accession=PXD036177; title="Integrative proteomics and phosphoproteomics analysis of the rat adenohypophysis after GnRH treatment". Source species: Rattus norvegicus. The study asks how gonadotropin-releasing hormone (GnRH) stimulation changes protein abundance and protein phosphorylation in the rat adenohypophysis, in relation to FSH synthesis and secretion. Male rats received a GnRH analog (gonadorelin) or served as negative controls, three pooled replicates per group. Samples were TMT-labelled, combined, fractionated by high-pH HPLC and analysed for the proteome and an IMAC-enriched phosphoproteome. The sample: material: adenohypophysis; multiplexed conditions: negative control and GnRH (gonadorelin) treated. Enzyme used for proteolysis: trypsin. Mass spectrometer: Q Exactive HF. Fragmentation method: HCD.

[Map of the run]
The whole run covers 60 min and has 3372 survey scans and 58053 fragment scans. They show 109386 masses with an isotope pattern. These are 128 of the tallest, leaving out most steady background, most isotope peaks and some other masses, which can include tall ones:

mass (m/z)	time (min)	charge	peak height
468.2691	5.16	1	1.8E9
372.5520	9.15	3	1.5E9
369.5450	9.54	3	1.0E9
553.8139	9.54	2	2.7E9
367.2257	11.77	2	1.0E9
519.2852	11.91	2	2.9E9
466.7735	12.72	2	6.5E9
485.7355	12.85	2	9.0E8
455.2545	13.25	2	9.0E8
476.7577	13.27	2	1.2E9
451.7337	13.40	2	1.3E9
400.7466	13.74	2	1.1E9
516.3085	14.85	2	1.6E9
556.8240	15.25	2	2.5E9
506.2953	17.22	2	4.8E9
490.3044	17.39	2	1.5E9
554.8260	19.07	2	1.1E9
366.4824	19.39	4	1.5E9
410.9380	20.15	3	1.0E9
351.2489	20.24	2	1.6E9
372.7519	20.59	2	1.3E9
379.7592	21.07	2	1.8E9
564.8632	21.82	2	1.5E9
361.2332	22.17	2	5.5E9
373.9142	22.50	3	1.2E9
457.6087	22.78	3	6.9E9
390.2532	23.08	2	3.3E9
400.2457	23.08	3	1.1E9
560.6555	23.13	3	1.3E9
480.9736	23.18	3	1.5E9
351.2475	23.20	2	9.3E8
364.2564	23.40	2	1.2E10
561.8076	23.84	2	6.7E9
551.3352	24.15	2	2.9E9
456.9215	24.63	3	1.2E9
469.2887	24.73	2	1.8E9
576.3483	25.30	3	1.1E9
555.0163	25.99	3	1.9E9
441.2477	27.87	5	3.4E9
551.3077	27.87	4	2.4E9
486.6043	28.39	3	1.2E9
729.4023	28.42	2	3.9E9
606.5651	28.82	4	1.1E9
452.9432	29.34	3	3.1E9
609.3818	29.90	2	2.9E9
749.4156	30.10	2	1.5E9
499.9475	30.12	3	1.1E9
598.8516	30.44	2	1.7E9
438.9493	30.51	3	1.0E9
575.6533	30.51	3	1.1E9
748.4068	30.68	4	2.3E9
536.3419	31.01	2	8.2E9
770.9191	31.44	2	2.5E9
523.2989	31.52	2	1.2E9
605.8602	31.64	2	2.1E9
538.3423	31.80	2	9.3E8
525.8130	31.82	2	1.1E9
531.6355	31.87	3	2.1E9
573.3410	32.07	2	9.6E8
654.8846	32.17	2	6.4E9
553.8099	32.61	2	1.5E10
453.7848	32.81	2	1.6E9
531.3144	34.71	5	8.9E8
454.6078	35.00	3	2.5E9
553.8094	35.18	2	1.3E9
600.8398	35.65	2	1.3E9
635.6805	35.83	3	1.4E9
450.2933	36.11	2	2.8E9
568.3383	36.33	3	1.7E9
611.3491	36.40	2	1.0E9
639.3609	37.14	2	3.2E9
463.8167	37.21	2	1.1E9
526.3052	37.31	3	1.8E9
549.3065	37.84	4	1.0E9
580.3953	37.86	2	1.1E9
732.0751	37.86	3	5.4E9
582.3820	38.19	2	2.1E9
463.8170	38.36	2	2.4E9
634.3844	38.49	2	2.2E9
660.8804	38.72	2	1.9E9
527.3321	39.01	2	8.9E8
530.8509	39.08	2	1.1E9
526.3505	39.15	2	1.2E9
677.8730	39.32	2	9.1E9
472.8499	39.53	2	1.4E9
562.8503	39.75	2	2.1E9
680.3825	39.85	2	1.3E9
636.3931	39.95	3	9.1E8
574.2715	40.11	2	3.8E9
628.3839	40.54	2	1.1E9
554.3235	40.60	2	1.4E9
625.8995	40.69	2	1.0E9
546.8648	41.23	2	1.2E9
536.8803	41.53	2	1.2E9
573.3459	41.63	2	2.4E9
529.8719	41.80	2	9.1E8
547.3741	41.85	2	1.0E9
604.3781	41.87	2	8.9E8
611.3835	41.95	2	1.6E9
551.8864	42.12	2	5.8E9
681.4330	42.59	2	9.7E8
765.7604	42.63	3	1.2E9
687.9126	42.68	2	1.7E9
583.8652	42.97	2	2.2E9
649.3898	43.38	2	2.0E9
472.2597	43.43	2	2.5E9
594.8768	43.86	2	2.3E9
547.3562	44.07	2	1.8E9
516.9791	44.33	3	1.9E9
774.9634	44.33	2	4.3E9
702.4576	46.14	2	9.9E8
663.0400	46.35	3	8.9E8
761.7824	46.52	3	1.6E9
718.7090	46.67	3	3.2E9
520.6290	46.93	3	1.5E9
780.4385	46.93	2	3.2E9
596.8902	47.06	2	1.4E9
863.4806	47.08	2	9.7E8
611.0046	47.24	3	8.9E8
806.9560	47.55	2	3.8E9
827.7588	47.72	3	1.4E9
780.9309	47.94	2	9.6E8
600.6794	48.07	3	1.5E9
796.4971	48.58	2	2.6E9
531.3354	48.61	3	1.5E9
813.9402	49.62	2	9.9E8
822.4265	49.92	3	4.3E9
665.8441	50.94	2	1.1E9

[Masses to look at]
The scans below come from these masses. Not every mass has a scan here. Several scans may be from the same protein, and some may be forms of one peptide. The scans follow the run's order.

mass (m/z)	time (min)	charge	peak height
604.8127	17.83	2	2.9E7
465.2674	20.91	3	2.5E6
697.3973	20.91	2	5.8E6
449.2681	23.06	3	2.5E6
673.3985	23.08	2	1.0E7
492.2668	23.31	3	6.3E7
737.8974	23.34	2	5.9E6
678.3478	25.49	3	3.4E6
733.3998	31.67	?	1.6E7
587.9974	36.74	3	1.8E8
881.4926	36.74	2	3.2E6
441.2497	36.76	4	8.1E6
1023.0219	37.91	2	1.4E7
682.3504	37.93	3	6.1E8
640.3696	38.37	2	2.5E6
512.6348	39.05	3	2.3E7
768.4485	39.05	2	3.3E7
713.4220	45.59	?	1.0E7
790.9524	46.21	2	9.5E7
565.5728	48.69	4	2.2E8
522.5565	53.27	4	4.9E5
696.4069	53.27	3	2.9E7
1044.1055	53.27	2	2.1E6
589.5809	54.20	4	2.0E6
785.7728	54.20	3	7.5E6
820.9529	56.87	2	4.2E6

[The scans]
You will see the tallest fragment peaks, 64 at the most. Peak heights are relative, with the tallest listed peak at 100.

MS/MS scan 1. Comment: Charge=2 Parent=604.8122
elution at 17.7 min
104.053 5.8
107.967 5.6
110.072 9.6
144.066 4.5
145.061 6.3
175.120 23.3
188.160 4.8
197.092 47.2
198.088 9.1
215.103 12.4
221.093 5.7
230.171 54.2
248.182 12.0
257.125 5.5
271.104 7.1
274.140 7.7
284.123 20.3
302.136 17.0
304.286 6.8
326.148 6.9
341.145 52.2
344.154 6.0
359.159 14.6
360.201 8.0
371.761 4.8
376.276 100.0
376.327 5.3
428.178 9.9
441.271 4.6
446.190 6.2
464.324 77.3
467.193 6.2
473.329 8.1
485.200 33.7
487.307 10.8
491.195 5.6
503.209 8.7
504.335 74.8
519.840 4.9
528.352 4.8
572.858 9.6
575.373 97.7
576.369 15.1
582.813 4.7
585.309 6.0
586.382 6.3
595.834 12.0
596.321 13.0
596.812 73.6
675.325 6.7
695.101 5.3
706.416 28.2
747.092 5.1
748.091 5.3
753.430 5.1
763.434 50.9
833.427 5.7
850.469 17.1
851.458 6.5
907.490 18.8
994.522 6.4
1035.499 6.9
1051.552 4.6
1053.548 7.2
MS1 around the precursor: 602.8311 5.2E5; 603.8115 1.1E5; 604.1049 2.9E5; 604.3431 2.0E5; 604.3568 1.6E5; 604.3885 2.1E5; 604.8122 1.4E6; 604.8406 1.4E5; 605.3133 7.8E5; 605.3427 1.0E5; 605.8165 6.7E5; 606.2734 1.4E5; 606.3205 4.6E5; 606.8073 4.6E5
Proposed peptide: (ac)-TASGSGMAQK(tmt)
Confidence: 0.99
Source protein: COP9 signalosome complex subunit 5 (Cops5, F7EUU4)
Fragment ions:
376.276  y1
504.335  y2
575.373  y3
706.416  y4
763.434  y5
850.469  y6
907.490  y7
994.522  y8
144.066  b1
215.103  b2
302.136  b3
359.159  b4
446.190  b5
503.209  b6
487.307  y2-NH3
197.092  b2-H2O
284.123  b3-H2O
341.145  b4-H2O
428.178  b5-H2O
485.200  b6-H2O
274.140  a3
145.061  SG internal
104.053  imm M
230.171  tag ion

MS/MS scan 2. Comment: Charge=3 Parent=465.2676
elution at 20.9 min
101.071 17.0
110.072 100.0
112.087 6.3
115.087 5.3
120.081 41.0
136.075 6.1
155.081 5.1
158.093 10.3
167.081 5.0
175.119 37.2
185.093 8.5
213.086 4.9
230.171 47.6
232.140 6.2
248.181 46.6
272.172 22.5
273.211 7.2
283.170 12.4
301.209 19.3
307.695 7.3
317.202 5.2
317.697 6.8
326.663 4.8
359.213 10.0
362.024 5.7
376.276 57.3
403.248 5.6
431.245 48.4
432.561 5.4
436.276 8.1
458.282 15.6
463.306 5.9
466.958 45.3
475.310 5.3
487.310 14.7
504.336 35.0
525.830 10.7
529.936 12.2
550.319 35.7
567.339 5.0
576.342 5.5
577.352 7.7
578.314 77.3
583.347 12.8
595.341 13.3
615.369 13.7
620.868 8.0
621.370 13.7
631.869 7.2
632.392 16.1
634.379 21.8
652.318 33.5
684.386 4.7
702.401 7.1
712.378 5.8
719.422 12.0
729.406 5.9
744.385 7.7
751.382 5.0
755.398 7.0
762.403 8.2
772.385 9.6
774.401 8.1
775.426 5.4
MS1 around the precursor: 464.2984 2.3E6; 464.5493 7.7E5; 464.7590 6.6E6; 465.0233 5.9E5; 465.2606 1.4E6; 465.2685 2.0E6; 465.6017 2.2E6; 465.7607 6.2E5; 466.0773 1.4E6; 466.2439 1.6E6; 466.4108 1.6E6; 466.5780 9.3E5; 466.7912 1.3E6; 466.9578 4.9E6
Proposed peptide: (tmt)-SNFPSQQK(tmt)
Confidence: 0.99
Source protein: Trifunctional purine biosynthetic protein adenosine-3 (Gart, A6JLG8)
Fragment ions:
376.276  y1
504.336  y2
632.392  y3
719.422  y4
317.202  b1
431.245  b2
578.314  b3
762.403  b5
487.310  y2-NH3
615.369  y3-NH3
702.401  y4-NH3
744.385  b5-H2O
403.248  a2
550.319  a3
101.071  imm Q
120.081  imm F
230.171  tag ion

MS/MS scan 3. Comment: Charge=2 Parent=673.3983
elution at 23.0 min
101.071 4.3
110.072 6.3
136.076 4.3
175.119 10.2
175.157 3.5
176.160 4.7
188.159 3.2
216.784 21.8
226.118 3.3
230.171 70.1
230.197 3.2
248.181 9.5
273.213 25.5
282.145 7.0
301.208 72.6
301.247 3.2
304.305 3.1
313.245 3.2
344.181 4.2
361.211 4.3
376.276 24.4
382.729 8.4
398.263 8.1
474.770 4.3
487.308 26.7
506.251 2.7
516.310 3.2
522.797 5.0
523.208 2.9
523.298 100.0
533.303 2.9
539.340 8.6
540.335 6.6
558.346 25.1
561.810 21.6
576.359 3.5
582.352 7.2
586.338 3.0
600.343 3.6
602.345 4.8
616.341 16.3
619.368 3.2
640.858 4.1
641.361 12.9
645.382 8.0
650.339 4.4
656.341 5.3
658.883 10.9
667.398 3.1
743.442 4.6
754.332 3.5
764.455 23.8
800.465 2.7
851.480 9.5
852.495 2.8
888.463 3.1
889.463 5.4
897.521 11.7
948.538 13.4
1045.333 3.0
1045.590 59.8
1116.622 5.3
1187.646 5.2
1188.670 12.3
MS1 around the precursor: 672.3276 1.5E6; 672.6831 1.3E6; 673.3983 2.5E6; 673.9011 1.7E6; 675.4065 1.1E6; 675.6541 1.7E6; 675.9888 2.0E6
Proposed peptide: (tmt)-APPSPQYK(tmt)
Confidence: 0.99
Source protein: gamma-glutamylcyclotransferase (Ggct, D3ZPV8)
Fragment ions:
376.276  y1
539.340  y2
667.398  y3
764.455  y4
382.729  y4++
851.480  y5
948.538  y6
474.770  y6++
1045.590  y7
523.298  y7++
301.208  b1
398.263  b2
582.352  b4
273.213  a1
226.118  PQ internal
282.145  PPS internal
101.071  imm Q
136.076  imm Y
230.171  tag ion

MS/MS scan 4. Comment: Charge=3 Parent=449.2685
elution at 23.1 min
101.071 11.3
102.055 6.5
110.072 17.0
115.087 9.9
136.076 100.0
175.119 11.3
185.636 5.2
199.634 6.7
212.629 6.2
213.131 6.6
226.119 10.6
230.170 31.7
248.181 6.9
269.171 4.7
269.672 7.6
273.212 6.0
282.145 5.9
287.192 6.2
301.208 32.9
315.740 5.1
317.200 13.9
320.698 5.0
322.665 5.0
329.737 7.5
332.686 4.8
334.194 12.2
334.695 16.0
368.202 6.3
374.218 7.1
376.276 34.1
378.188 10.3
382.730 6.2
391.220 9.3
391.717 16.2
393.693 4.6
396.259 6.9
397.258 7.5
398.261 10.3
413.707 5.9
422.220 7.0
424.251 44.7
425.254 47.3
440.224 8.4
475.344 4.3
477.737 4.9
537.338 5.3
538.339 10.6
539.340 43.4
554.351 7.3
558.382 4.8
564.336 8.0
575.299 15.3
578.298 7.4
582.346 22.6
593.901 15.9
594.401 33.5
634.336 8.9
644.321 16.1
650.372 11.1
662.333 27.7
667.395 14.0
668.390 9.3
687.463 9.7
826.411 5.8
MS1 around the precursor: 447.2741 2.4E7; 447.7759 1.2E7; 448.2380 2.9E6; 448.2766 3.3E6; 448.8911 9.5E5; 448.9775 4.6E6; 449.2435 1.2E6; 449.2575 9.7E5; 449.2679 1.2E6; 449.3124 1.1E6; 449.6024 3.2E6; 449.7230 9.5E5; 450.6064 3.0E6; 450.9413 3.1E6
Same neutral mass as scan 3, at another charge and at about the same time. Shared peaks include scan 3's b1, b2, b4, y1, y2, y3 and y4++.
Proposed peptide: (tmt)-APPSPQYK(tmt)
Confidence: 0.99
Source protein: gamma-glutamylcyclotransferase (Ggct, D3ZPV8)
Fragment ions:
376.276  y1
539.340  y2
667.395  y3
382.730  y4++
301.208  b1
398.261  b2
582.346  b4
650.372  y3-NH3
374.218  y4-NH3++
564.336  b4-H2O
273.212  a1
554.351  a4
282.145  PPS internal
101.071  imm Q
136.076  imm Y
230.170  tag ion

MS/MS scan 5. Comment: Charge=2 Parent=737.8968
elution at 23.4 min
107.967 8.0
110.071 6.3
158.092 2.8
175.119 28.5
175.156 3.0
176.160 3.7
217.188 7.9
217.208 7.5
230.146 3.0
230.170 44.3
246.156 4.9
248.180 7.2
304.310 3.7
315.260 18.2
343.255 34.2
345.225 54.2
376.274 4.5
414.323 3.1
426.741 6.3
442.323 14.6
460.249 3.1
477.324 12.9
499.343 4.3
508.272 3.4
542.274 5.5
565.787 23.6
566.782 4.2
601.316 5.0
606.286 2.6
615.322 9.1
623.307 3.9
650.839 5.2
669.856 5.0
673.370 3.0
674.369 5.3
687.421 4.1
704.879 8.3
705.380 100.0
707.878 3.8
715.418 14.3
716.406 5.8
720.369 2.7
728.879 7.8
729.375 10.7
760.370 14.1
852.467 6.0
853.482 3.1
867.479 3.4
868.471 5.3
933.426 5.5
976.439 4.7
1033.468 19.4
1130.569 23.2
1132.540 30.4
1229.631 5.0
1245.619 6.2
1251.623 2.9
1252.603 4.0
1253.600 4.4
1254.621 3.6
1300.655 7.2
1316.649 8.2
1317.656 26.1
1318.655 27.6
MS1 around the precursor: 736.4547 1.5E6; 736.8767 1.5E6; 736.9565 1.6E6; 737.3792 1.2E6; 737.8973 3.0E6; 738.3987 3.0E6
Proposed peptide: (tmt)-IVGSEHYDVAR
Confidence: 0.99
Source protein: ATP synthase F(1) complex catalytic subunit beta, mitochondrial (Atp5f1b, P10719)
Fragment ions:
175.119  y1
246.156  y2
345.225  y3
460.249  y4
623.307  y5
760.370  y6
976.439  y8
1033.468  y9
1132.540  y10
566.782  y10++
343.255  b1
442.323  b2
499.343  b3
715.418  b5
852.467  b6
426.741  b6++
508.272  b7++
1130.569  b8
565.787  b8++
1229.631  b9
615.322  b9++
1300.655  b10
650.839  b10++
158.092  y1-NH3
606.286  y5-NH3
315.260  a1
414.323  a2
687.421  a5
728.879  prec-H2O++
729.375  prec-NH3++
110.071  imm H
230.170  tag ion

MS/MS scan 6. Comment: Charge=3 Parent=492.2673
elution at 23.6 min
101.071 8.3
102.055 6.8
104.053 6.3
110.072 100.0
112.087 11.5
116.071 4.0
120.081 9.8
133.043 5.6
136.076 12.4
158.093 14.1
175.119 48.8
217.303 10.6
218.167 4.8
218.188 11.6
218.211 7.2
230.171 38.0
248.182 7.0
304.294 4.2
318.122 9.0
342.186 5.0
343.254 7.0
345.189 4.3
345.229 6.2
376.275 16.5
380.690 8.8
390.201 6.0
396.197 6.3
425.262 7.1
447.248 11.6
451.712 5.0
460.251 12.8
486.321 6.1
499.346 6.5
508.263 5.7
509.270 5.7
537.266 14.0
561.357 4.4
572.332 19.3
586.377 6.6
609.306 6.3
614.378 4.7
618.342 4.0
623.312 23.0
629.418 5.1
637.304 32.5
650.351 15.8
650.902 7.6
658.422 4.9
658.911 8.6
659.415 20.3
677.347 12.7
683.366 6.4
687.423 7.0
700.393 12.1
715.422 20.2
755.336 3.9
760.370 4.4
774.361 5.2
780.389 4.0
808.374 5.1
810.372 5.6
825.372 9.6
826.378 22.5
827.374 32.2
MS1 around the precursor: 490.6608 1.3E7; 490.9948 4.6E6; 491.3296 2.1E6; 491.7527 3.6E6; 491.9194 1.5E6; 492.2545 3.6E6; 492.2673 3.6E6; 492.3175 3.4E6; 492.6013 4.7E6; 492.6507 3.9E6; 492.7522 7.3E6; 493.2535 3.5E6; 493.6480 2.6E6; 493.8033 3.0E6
Same neutral mass as scan 5, at another charge and at about the same time. Shared peaks include scan 5's b1, b3, b5, y1, y3, y4, y5 and y6.
Proposed peptide: (tmt)-IVGSEHYDVAR
Confidence: 0.99
Source protein: ATP synthase F(1) complex catalytic subunit beta, mitochondrial (Atp5f1b, P10719)
Fragment ions:
175.119  y1
345.229  y3
460.251  y4
623.312  y5
760.370  y6
380.690  y6++
343.254  b1
499.346  b3
586.377  b4
715.422  b5
158.093  y1-NH3
687.423  a5
102.055  imm E
110.072  imm H
112.087  imm R-NH3
136.076  imm Y
230.171  tag ion

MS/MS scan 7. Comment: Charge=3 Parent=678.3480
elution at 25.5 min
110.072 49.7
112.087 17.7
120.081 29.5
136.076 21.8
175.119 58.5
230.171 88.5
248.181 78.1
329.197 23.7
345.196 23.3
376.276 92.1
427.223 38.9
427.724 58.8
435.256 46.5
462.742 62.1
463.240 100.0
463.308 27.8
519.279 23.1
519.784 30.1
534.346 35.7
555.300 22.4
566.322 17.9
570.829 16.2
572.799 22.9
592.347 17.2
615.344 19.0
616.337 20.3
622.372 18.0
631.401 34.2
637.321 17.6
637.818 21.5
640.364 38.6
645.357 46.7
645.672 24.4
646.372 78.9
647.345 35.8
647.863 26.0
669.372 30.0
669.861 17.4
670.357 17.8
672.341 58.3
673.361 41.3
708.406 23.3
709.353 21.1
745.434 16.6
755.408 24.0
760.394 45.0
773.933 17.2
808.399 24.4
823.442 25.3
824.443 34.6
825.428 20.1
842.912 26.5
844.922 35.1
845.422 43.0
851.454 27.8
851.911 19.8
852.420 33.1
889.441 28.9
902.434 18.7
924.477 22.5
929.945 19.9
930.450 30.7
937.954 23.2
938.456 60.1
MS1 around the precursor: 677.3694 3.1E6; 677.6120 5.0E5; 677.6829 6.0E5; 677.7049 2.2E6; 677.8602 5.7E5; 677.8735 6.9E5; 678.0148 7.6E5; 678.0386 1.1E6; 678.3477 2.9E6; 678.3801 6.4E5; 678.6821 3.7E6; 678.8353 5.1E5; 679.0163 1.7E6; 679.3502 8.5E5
Proposed peptide: (tmt)-DVGRPNFEESGPTSVGR
Confidence: 0.99
Source protein: GRB10 interacting GYF protein 2 (Gigyf2, A0A096MKC0)
Fragment ions:
175.119  y1
616.337  y6
673.361  y7
760.394  y8
889.441  y9
844.922  y16++
345.196  b1
329.197  b4++
572.799  b8++
637.321  b9++
709.353  b11++
808.399  b13++
851.911  b14++
640.364  b4-NH3
851.454  b6-NH3
842.912  b14-H2O++
672.341  prec-H2O+++
112.087  imm R-NH3
120.081  imm F
230.171  tag ion
637.818  b9++ 13C
845.422  y16++ 13C
852.420  b14++ 13C

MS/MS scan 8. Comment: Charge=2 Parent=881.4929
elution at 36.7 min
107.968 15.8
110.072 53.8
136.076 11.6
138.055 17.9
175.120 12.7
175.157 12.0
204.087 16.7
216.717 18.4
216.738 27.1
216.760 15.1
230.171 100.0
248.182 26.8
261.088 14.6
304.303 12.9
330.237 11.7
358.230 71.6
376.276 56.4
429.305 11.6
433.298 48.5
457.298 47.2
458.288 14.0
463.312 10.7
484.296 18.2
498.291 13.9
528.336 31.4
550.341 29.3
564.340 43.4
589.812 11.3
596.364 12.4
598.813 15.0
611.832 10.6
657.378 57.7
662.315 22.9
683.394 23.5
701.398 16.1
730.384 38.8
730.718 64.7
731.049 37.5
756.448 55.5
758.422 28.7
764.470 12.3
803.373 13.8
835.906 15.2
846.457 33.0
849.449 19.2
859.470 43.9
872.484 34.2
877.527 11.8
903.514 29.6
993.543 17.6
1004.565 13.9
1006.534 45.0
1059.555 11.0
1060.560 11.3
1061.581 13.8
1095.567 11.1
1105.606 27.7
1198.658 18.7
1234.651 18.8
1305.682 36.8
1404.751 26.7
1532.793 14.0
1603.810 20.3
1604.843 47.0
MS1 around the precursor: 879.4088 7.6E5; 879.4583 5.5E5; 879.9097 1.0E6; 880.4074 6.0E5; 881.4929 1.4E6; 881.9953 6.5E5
Proposed peptide: (tmt)-QVAEVFTGHMGK(tmt)
Confidence: 0.99
Source protein: ATP synthase F(1) complex catalytic subunit beta, mitochondrial (Atp5f1b, P10719)
Fragment ions:
376.276  y1
433.298  y2
564.340  y3
701.398  y4
758.422  y5
859.470  y6
1006.534  y7
1105.606  y8
1234.651  y9
1305.682  y10
1404.751  y11
358.230  b1
457.298  b2
528.336  b3
657.378  b4
756.448  b5
903.514  b6
1004.565  b7
1061.581  b8
330.237  a1
429.305  a2
872.484  prec-H2O++
110.072  imm H
230.171  tag ion

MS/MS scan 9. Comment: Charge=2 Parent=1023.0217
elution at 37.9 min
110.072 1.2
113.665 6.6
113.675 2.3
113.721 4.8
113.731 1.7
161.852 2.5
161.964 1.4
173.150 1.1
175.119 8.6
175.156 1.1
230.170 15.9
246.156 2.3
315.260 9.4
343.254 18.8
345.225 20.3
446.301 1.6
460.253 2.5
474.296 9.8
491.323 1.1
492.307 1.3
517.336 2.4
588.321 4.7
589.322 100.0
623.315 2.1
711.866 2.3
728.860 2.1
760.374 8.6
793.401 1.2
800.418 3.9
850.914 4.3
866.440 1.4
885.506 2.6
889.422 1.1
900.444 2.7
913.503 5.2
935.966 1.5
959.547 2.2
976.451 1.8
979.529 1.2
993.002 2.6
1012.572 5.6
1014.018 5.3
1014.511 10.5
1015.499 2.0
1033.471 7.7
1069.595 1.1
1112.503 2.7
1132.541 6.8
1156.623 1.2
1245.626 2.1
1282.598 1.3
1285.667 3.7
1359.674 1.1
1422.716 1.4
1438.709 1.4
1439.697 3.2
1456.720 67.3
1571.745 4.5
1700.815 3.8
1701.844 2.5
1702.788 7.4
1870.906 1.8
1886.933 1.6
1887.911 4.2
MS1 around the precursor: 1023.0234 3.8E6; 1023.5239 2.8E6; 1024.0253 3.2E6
Against scan 6, the neutral mass is about 570.25 Da heavier. The peaks in common include scan 6's b1, y1, y3, y4, y5 and y6. Moved by the same mass: that scan's b3 to 1069.595 (b8 here), b4 to 1156.623 (b9 here), b5 to 1285.667 (b10 here).
Proposed peptide: (tmt)-IMDPNIVGSEHYDVAR
Confidence: 0.99
Source protein: ATP synthase F(1) complex catalytic subunit beta, mitochondrial (Atp5f1b, P10719)
Fragment ions:
175.119  y1
246.156  y2
345.225  y3
460.253  y4
623.315  y5
760.374  y6
889.422  y7
976.451  y8
1033.471  y9
1132.541  y10
1245.626  y11
1359.674  y12
1456.720  y13
728.860  y13++
1571.745  y14
1702.788  y15
343.254  b1
474.296  b2
589.322  b3
800.418  b5
913.503  b6
1012.572  b7
1069.595  b8
1156.623  b9
1285.667  b10
1422.716  b11
711.866  b11++
793.401  b12++
1700.815  b13
850.914  b13++
900.444  b14++
935.966  b15++
1438.709  y13-H2O
1439.697  y13-NH3
315.260  a1
446.301  a2
885.506  a6
1014.018  prec-H2O++
1014.511  prec-NH3++
110.072  imm H
230.170  tag ion

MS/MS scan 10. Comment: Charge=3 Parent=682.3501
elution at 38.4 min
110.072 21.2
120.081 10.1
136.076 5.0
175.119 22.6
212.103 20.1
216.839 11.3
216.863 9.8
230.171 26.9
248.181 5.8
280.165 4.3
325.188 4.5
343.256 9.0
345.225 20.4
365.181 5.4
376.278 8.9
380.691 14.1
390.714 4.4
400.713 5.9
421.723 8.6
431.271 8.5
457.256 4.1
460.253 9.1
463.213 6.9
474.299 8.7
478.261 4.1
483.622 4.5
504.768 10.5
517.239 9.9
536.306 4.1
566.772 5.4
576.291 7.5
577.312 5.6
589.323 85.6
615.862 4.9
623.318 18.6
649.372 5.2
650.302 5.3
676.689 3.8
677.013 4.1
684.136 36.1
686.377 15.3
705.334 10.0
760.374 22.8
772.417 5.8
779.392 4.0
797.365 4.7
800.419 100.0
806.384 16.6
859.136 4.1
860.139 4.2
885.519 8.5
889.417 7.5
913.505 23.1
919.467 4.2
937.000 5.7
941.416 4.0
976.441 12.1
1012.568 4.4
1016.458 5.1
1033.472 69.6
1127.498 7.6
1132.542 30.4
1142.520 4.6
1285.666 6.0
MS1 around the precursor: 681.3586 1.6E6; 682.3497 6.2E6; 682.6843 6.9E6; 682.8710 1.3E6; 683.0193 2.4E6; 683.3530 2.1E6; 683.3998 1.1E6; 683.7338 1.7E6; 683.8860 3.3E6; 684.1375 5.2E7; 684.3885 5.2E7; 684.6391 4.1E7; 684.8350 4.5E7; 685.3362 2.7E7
Same neutral mass as scan 9, at another charge and at about the same time. Shared peaks include scan 9's y3, y4, y5, y6, y7, y8, y9 and y10.
Proposed peptide: (tmt)-IMDPNIVGSEHYDVAR
Confidence: 0.99
Source protein: ATP synthase F(1) complex catalytic subunit beta, mitochondrial (Atp5f1b, P10719)
Fragment ions:
175.119  y1
345.225  y3
460.253  y4
623.318  y5
760.374  y6
380.691  y6++
889.417  y7
976.441  y8
1033.472  y9
517.239  y9++
1132.542  y10
566.772  y10++
343.256  b1
474.299  b2
589.323  b3
686.377  b4
800.419  b5
913.505  b6
1012.568  b7
1285.666  b10
212.103  PN internal
325.188  PNI internal
110.072  imm H
136.076  imm Y
230.171  tag ion

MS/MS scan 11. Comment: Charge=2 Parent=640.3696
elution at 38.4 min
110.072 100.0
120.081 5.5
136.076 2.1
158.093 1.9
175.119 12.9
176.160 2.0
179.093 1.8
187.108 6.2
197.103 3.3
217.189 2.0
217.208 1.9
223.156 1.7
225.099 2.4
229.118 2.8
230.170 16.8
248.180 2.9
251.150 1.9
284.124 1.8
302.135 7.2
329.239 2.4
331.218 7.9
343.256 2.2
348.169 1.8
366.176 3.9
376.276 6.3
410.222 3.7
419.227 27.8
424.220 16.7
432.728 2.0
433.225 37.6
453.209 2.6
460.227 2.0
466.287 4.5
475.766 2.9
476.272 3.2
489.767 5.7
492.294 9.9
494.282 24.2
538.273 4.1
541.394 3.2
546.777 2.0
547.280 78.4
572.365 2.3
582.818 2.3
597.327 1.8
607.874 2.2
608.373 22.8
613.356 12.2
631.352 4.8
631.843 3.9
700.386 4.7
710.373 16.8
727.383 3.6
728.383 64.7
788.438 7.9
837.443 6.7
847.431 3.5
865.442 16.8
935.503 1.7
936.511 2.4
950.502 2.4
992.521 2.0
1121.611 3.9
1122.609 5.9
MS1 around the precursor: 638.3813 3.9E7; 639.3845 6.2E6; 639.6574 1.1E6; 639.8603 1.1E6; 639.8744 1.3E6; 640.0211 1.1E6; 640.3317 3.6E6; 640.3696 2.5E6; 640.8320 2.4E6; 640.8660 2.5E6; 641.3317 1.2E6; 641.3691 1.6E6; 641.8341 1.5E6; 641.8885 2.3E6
Proposed peptide: unknown

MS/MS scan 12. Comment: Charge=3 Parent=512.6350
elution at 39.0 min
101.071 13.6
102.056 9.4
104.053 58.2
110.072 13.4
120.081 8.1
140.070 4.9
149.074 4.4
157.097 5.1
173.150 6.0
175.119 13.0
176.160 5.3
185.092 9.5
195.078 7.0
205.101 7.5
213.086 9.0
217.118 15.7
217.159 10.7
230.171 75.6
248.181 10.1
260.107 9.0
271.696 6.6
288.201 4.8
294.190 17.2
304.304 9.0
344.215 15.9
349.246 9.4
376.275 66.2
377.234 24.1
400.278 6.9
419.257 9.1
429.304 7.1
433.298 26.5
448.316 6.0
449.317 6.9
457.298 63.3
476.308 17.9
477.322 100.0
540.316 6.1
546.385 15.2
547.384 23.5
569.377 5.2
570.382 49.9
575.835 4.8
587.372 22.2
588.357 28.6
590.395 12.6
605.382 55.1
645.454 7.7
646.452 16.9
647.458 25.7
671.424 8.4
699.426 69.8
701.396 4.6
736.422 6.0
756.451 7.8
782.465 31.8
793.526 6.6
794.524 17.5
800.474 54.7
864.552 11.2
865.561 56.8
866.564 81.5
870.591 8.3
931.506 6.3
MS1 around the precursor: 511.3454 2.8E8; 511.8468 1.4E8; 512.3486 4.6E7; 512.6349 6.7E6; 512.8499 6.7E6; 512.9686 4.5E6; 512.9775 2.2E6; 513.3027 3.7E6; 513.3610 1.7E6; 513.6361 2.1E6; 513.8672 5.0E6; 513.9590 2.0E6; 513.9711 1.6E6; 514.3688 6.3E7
Proposed peptide: (tmt)-NLIETMQTK(tmt)
Confidence: 0.99
Source protein: Trifunctional purine biosynthetic protein adenosine-3 (Gart, A6JLG8)
Fragment ions:
376.275  y1
477.322  y2
605.382  y3
736.422  y4
344.215  b1
457.298  b2
570.382  b3
699.426  b4
800.474  b5
931.506  b6
587.372  y3-H2O
588.357  y3-NH3
294.190  y3-H2O++
782.465  b5-H2O
429.304  a2
260.107  MQ internal
101.071  imm Q
102.056  imm E
104.053  imm M
230.171  tag ion

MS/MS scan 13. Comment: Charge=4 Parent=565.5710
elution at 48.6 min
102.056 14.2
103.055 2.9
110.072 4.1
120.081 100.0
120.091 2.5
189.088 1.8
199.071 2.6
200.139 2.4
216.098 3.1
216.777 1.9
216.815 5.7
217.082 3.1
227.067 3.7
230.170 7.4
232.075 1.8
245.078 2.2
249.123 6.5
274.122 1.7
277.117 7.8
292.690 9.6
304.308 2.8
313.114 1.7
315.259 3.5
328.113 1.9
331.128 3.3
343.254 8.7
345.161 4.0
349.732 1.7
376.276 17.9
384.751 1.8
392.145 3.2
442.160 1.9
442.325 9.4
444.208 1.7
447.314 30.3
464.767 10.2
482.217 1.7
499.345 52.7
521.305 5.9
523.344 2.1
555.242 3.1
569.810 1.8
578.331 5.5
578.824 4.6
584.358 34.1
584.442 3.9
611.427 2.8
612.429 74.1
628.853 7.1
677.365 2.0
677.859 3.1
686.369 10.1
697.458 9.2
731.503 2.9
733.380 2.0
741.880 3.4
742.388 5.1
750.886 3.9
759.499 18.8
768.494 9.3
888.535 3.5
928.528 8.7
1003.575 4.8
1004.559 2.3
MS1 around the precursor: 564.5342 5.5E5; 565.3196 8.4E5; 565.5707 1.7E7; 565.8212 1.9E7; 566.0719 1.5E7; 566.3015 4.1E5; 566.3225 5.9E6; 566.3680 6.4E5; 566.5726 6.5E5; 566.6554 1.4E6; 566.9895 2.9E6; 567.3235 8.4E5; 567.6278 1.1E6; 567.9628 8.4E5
Proposed peptide: (tmt)-ILDSVGIEAEDERLNK(tmt)
Confidence: 0.65
Source protein: Large ribosomal subunit protein P2 (Rplp2l3, D3ZN03), if the peptide is right
Fragment ions:
376.276  y1
759.499  y4
888.535  y5
1003.575  y6
343.254  b1
315.259  a1
102.056  imm E
230.170  tag ion

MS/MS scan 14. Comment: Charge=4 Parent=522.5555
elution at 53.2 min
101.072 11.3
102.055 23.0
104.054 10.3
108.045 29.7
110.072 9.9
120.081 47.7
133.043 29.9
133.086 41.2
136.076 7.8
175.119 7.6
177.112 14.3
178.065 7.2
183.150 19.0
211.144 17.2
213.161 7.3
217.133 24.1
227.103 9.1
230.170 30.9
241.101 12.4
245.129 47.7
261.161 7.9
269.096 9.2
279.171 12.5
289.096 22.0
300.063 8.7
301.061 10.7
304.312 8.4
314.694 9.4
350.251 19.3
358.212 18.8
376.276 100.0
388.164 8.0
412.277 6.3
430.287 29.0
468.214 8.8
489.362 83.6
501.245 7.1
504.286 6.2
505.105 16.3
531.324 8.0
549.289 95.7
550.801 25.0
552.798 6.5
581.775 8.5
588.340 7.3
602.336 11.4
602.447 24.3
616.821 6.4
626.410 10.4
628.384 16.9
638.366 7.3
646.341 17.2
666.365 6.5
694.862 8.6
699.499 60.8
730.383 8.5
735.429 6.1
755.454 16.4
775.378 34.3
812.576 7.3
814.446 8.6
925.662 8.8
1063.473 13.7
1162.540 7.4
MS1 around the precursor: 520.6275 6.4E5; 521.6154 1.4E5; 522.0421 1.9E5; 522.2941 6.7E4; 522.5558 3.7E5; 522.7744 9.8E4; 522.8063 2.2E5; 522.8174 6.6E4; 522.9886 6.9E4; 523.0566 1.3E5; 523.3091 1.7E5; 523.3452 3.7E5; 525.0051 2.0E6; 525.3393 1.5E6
Proposed peptide: (tmt)-FGDPEC(cam)QVILPLLK(tmt)
Confidence: 0.99
Source protein: Trifunctional purine biosynthetic protein adenosine-3 (Gart, A6JLG8)
Fragment ions:
376.276  y1
489.362  y2
602.447  y3
699.499  y4
350.251  y4++
812.576  y5
925.662  y6
549.289  b3
646.341  b4
775.378  b5
1063.473  b7
1162.540  b8
183.150  LP-CO internal
211.144  LP internal
213.161  VI internal
227.103  PE internal
289.096  C(cam)Q internal
388.164  C(cam)QV internal
101.072  imm Q
102.055  imm E
120.081  imm F
133.043  imm C(cam)
230.170  tag ion

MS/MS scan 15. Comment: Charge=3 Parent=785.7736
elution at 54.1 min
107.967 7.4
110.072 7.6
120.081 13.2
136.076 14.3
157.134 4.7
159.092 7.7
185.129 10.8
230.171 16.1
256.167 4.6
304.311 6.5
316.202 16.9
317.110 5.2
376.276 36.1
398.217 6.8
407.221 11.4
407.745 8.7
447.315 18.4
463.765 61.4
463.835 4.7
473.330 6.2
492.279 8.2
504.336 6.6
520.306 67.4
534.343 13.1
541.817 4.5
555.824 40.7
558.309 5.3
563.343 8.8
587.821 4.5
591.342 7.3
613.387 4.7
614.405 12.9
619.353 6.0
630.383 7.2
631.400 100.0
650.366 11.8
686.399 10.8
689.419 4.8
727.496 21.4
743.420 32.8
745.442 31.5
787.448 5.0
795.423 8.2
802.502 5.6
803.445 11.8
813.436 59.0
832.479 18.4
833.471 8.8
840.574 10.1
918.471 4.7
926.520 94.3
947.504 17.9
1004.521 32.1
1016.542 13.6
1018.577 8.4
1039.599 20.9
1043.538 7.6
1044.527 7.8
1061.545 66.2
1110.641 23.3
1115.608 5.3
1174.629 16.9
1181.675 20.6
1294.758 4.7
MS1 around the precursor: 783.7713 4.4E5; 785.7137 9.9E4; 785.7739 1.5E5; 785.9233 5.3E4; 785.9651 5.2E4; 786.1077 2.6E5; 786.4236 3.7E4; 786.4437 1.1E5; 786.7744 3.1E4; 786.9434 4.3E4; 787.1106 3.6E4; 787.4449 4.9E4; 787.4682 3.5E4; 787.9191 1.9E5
Proposed peptide: (tmt)-YVASYLLAALGGN(deam)SNPSAK(tmt)
Confidence: 0.98
Source protein: Large ribosomal subunit protein P2 (Rplp2l3, D3ZN03)
Fragment ions:
376.276  y1
447.315  y2
534.343  y3
631.400  y4
316.202  y4++
745.442  y5
832.479  y6
947.504  y7
1004.521  y8
1061.545  y9
1174.629  y10
587.821  y10++
563.343  b3
650.366  b4
813.436  b5
926.520  b6
1039.599  b7
1110.641  b8
1181.675  b9
1294.758  b10
613.387  y4-H2O
1043.538  y9-H2O
1044.527  y9-NH3
795.423  b5-H2O
157.134  LA-CO internal
185.129  LA internal
256.167  LAA internal
317.110  N(deam)SN internal
136.076  imm Y
230.171  tag ion

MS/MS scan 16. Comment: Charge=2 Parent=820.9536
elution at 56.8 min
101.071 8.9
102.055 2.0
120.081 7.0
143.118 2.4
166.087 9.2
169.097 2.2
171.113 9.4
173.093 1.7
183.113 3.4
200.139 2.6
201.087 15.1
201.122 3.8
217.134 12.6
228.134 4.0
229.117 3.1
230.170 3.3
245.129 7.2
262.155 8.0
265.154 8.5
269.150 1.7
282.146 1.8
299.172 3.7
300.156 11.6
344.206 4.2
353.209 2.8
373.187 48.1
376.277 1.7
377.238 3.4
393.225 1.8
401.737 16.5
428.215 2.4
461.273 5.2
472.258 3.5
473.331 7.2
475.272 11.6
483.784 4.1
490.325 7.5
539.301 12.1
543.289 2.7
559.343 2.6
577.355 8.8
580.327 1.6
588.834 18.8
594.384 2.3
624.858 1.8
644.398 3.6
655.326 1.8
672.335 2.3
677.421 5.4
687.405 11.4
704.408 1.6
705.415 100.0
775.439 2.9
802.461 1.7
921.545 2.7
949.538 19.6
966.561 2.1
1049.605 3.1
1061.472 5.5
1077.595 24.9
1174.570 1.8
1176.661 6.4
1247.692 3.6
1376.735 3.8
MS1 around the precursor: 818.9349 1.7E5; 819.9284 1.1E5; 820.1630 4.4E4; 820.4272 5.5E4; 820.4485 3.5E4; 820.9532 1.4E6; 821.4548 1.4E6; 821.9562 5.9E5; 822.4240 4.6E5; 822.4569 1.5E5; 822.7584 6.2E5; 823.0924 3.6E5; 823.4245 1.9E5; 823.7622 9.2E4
Proposed peptide: (tmt)-FLSQPFQVAEVF
Confidence: 0.99
Source protein: ATP synthase F(1) complex catalytic subunit beta, mitochondrial (Atp5f1b, P10719)
Fragment ions:
166.087  y1
265.154  y2
377.238  b1
490.325  b2
577.355  b3
705.415  b4
802.461  b5
949.538  b6
1077.595  b7
1176.661  b8
1247.692  b9
1376.735  b10
559.343  b3-H2O
687.405  b4-H2O
677.421  a4
921.545  a6
1049.605  a7
143.118  VA-CO internal
171.113  VA internal
173.093  AE-CO internal
183.113  LS-H2O internal
200.139  QV-CO internal
201.087  AE internal
201.122  LS internal
217.134  PF-CO internal
228.134  QV internal
229.117  EV internal
245.129  PF internal
282.146  VAE-H2O internal
299.172  QVA internal
300.156  VAE internal
373.187  QPF internal
428.215  QVAE internal
472.258  PFQV internal
672.335  PFQVAE internal
101.071  imm Q
102.055  imm E
120.081  imm F
230.170  tag ion

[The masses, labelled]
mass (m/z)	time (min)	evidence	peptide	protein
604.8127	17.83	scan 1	(ac)-TASGSGMAQK(tmt)	Cops5
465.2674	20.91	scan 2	(tmt)-SNFPSQQK(tmt)	Gart
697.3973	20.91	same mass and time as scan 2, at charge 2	(tmt)-SNFPSQQK(tmt)	Gart
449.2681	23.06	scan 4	(tmt)-APPSPQYK(tmt)	Ggct
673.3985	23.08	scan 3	(tmt)-APPSPQYK(tmt)	Ggct
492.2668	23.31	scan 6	(tmt)-IVGSEHYDVAR	Atp5f1b
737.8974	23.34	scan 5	(tmt)-IVGSEHYDVAR	Atp5f1b
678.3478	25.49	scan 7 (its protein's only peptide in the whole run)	(tmt)-DVGRPNFEESGPTSVGR	Gigyf2 (rests on one peptide)
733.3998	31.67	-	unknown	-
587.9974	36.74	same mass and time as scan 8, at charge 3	(tmt)-QVAEVFTGHMGK(tmt)	Atp5f1b
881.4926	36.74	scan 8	(tmt)-QVAEVFTGHMGK(tmt)	Atp5f1b
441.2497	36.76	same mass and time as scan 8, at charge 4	(tmt)-QVAEVFTGHMGK(tmt)	Atp5f1b
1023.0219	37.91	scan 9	(tmt)-IMDPNIVGSEHYDVAR	Atp5f1b
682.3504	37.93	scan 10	(tmt)-IMDPNIVGSEHYDVAR	Atp5f1b
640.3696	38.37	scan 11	unknown	-
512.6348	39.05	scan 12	(tmt)-NLIETMQTK(tmt)	Gart
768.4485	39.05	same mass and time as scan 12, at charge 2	(tmt)-NLIETMQTK(tmt)	Gart
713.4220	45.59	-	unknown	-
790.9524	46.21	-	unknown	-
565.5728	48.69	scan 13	(tmt)-ILDSVGIEAEDERLNK(tmt) (uncertain)	Rplp2l3, if the peptide is right
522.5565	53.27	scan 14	(tmt)-FGDPEC(cam)QVILPLLK(tmt)	Gart
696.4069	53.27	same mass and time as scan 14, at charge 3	(tmt)-FGDPEC(cam)QVILPLLK(tmt)	Gart
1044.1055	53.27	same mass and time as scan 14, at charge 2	(tmt)-FGDPEC(cam)QVILPLLK(tmt)	Gart
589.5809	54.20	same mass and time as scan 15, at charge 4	(tmt)-YVASYLLAALGGN(deam)SNPSAK(tmt)	Rplp2l3
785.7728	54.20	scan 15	(tmt)-YVASYLLAALGGN(deam)SNPSAK(tmt)	Rplp2l3
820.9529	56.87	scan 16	(tmt)-FLSQPFQVAEVF	Atp5f1b

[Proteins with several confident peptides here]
- Scans 2, 12 and 14: 3 peptides of Trifunctional purine biosynthetic protein adenosine-3 (Gart, A6JLG8). These scans cover residues 293-306, 780-788 and 799-806 of its 1010 residues.
- Scans 5, 6, 8, 9, 10 and 16: 4 peptides of ATP synthase F(1) complex catalytic subunit beta, mitochondrial (Atp5f1b, P10719). These scans cover residues 407-422 and 463-480 of its 529 residues.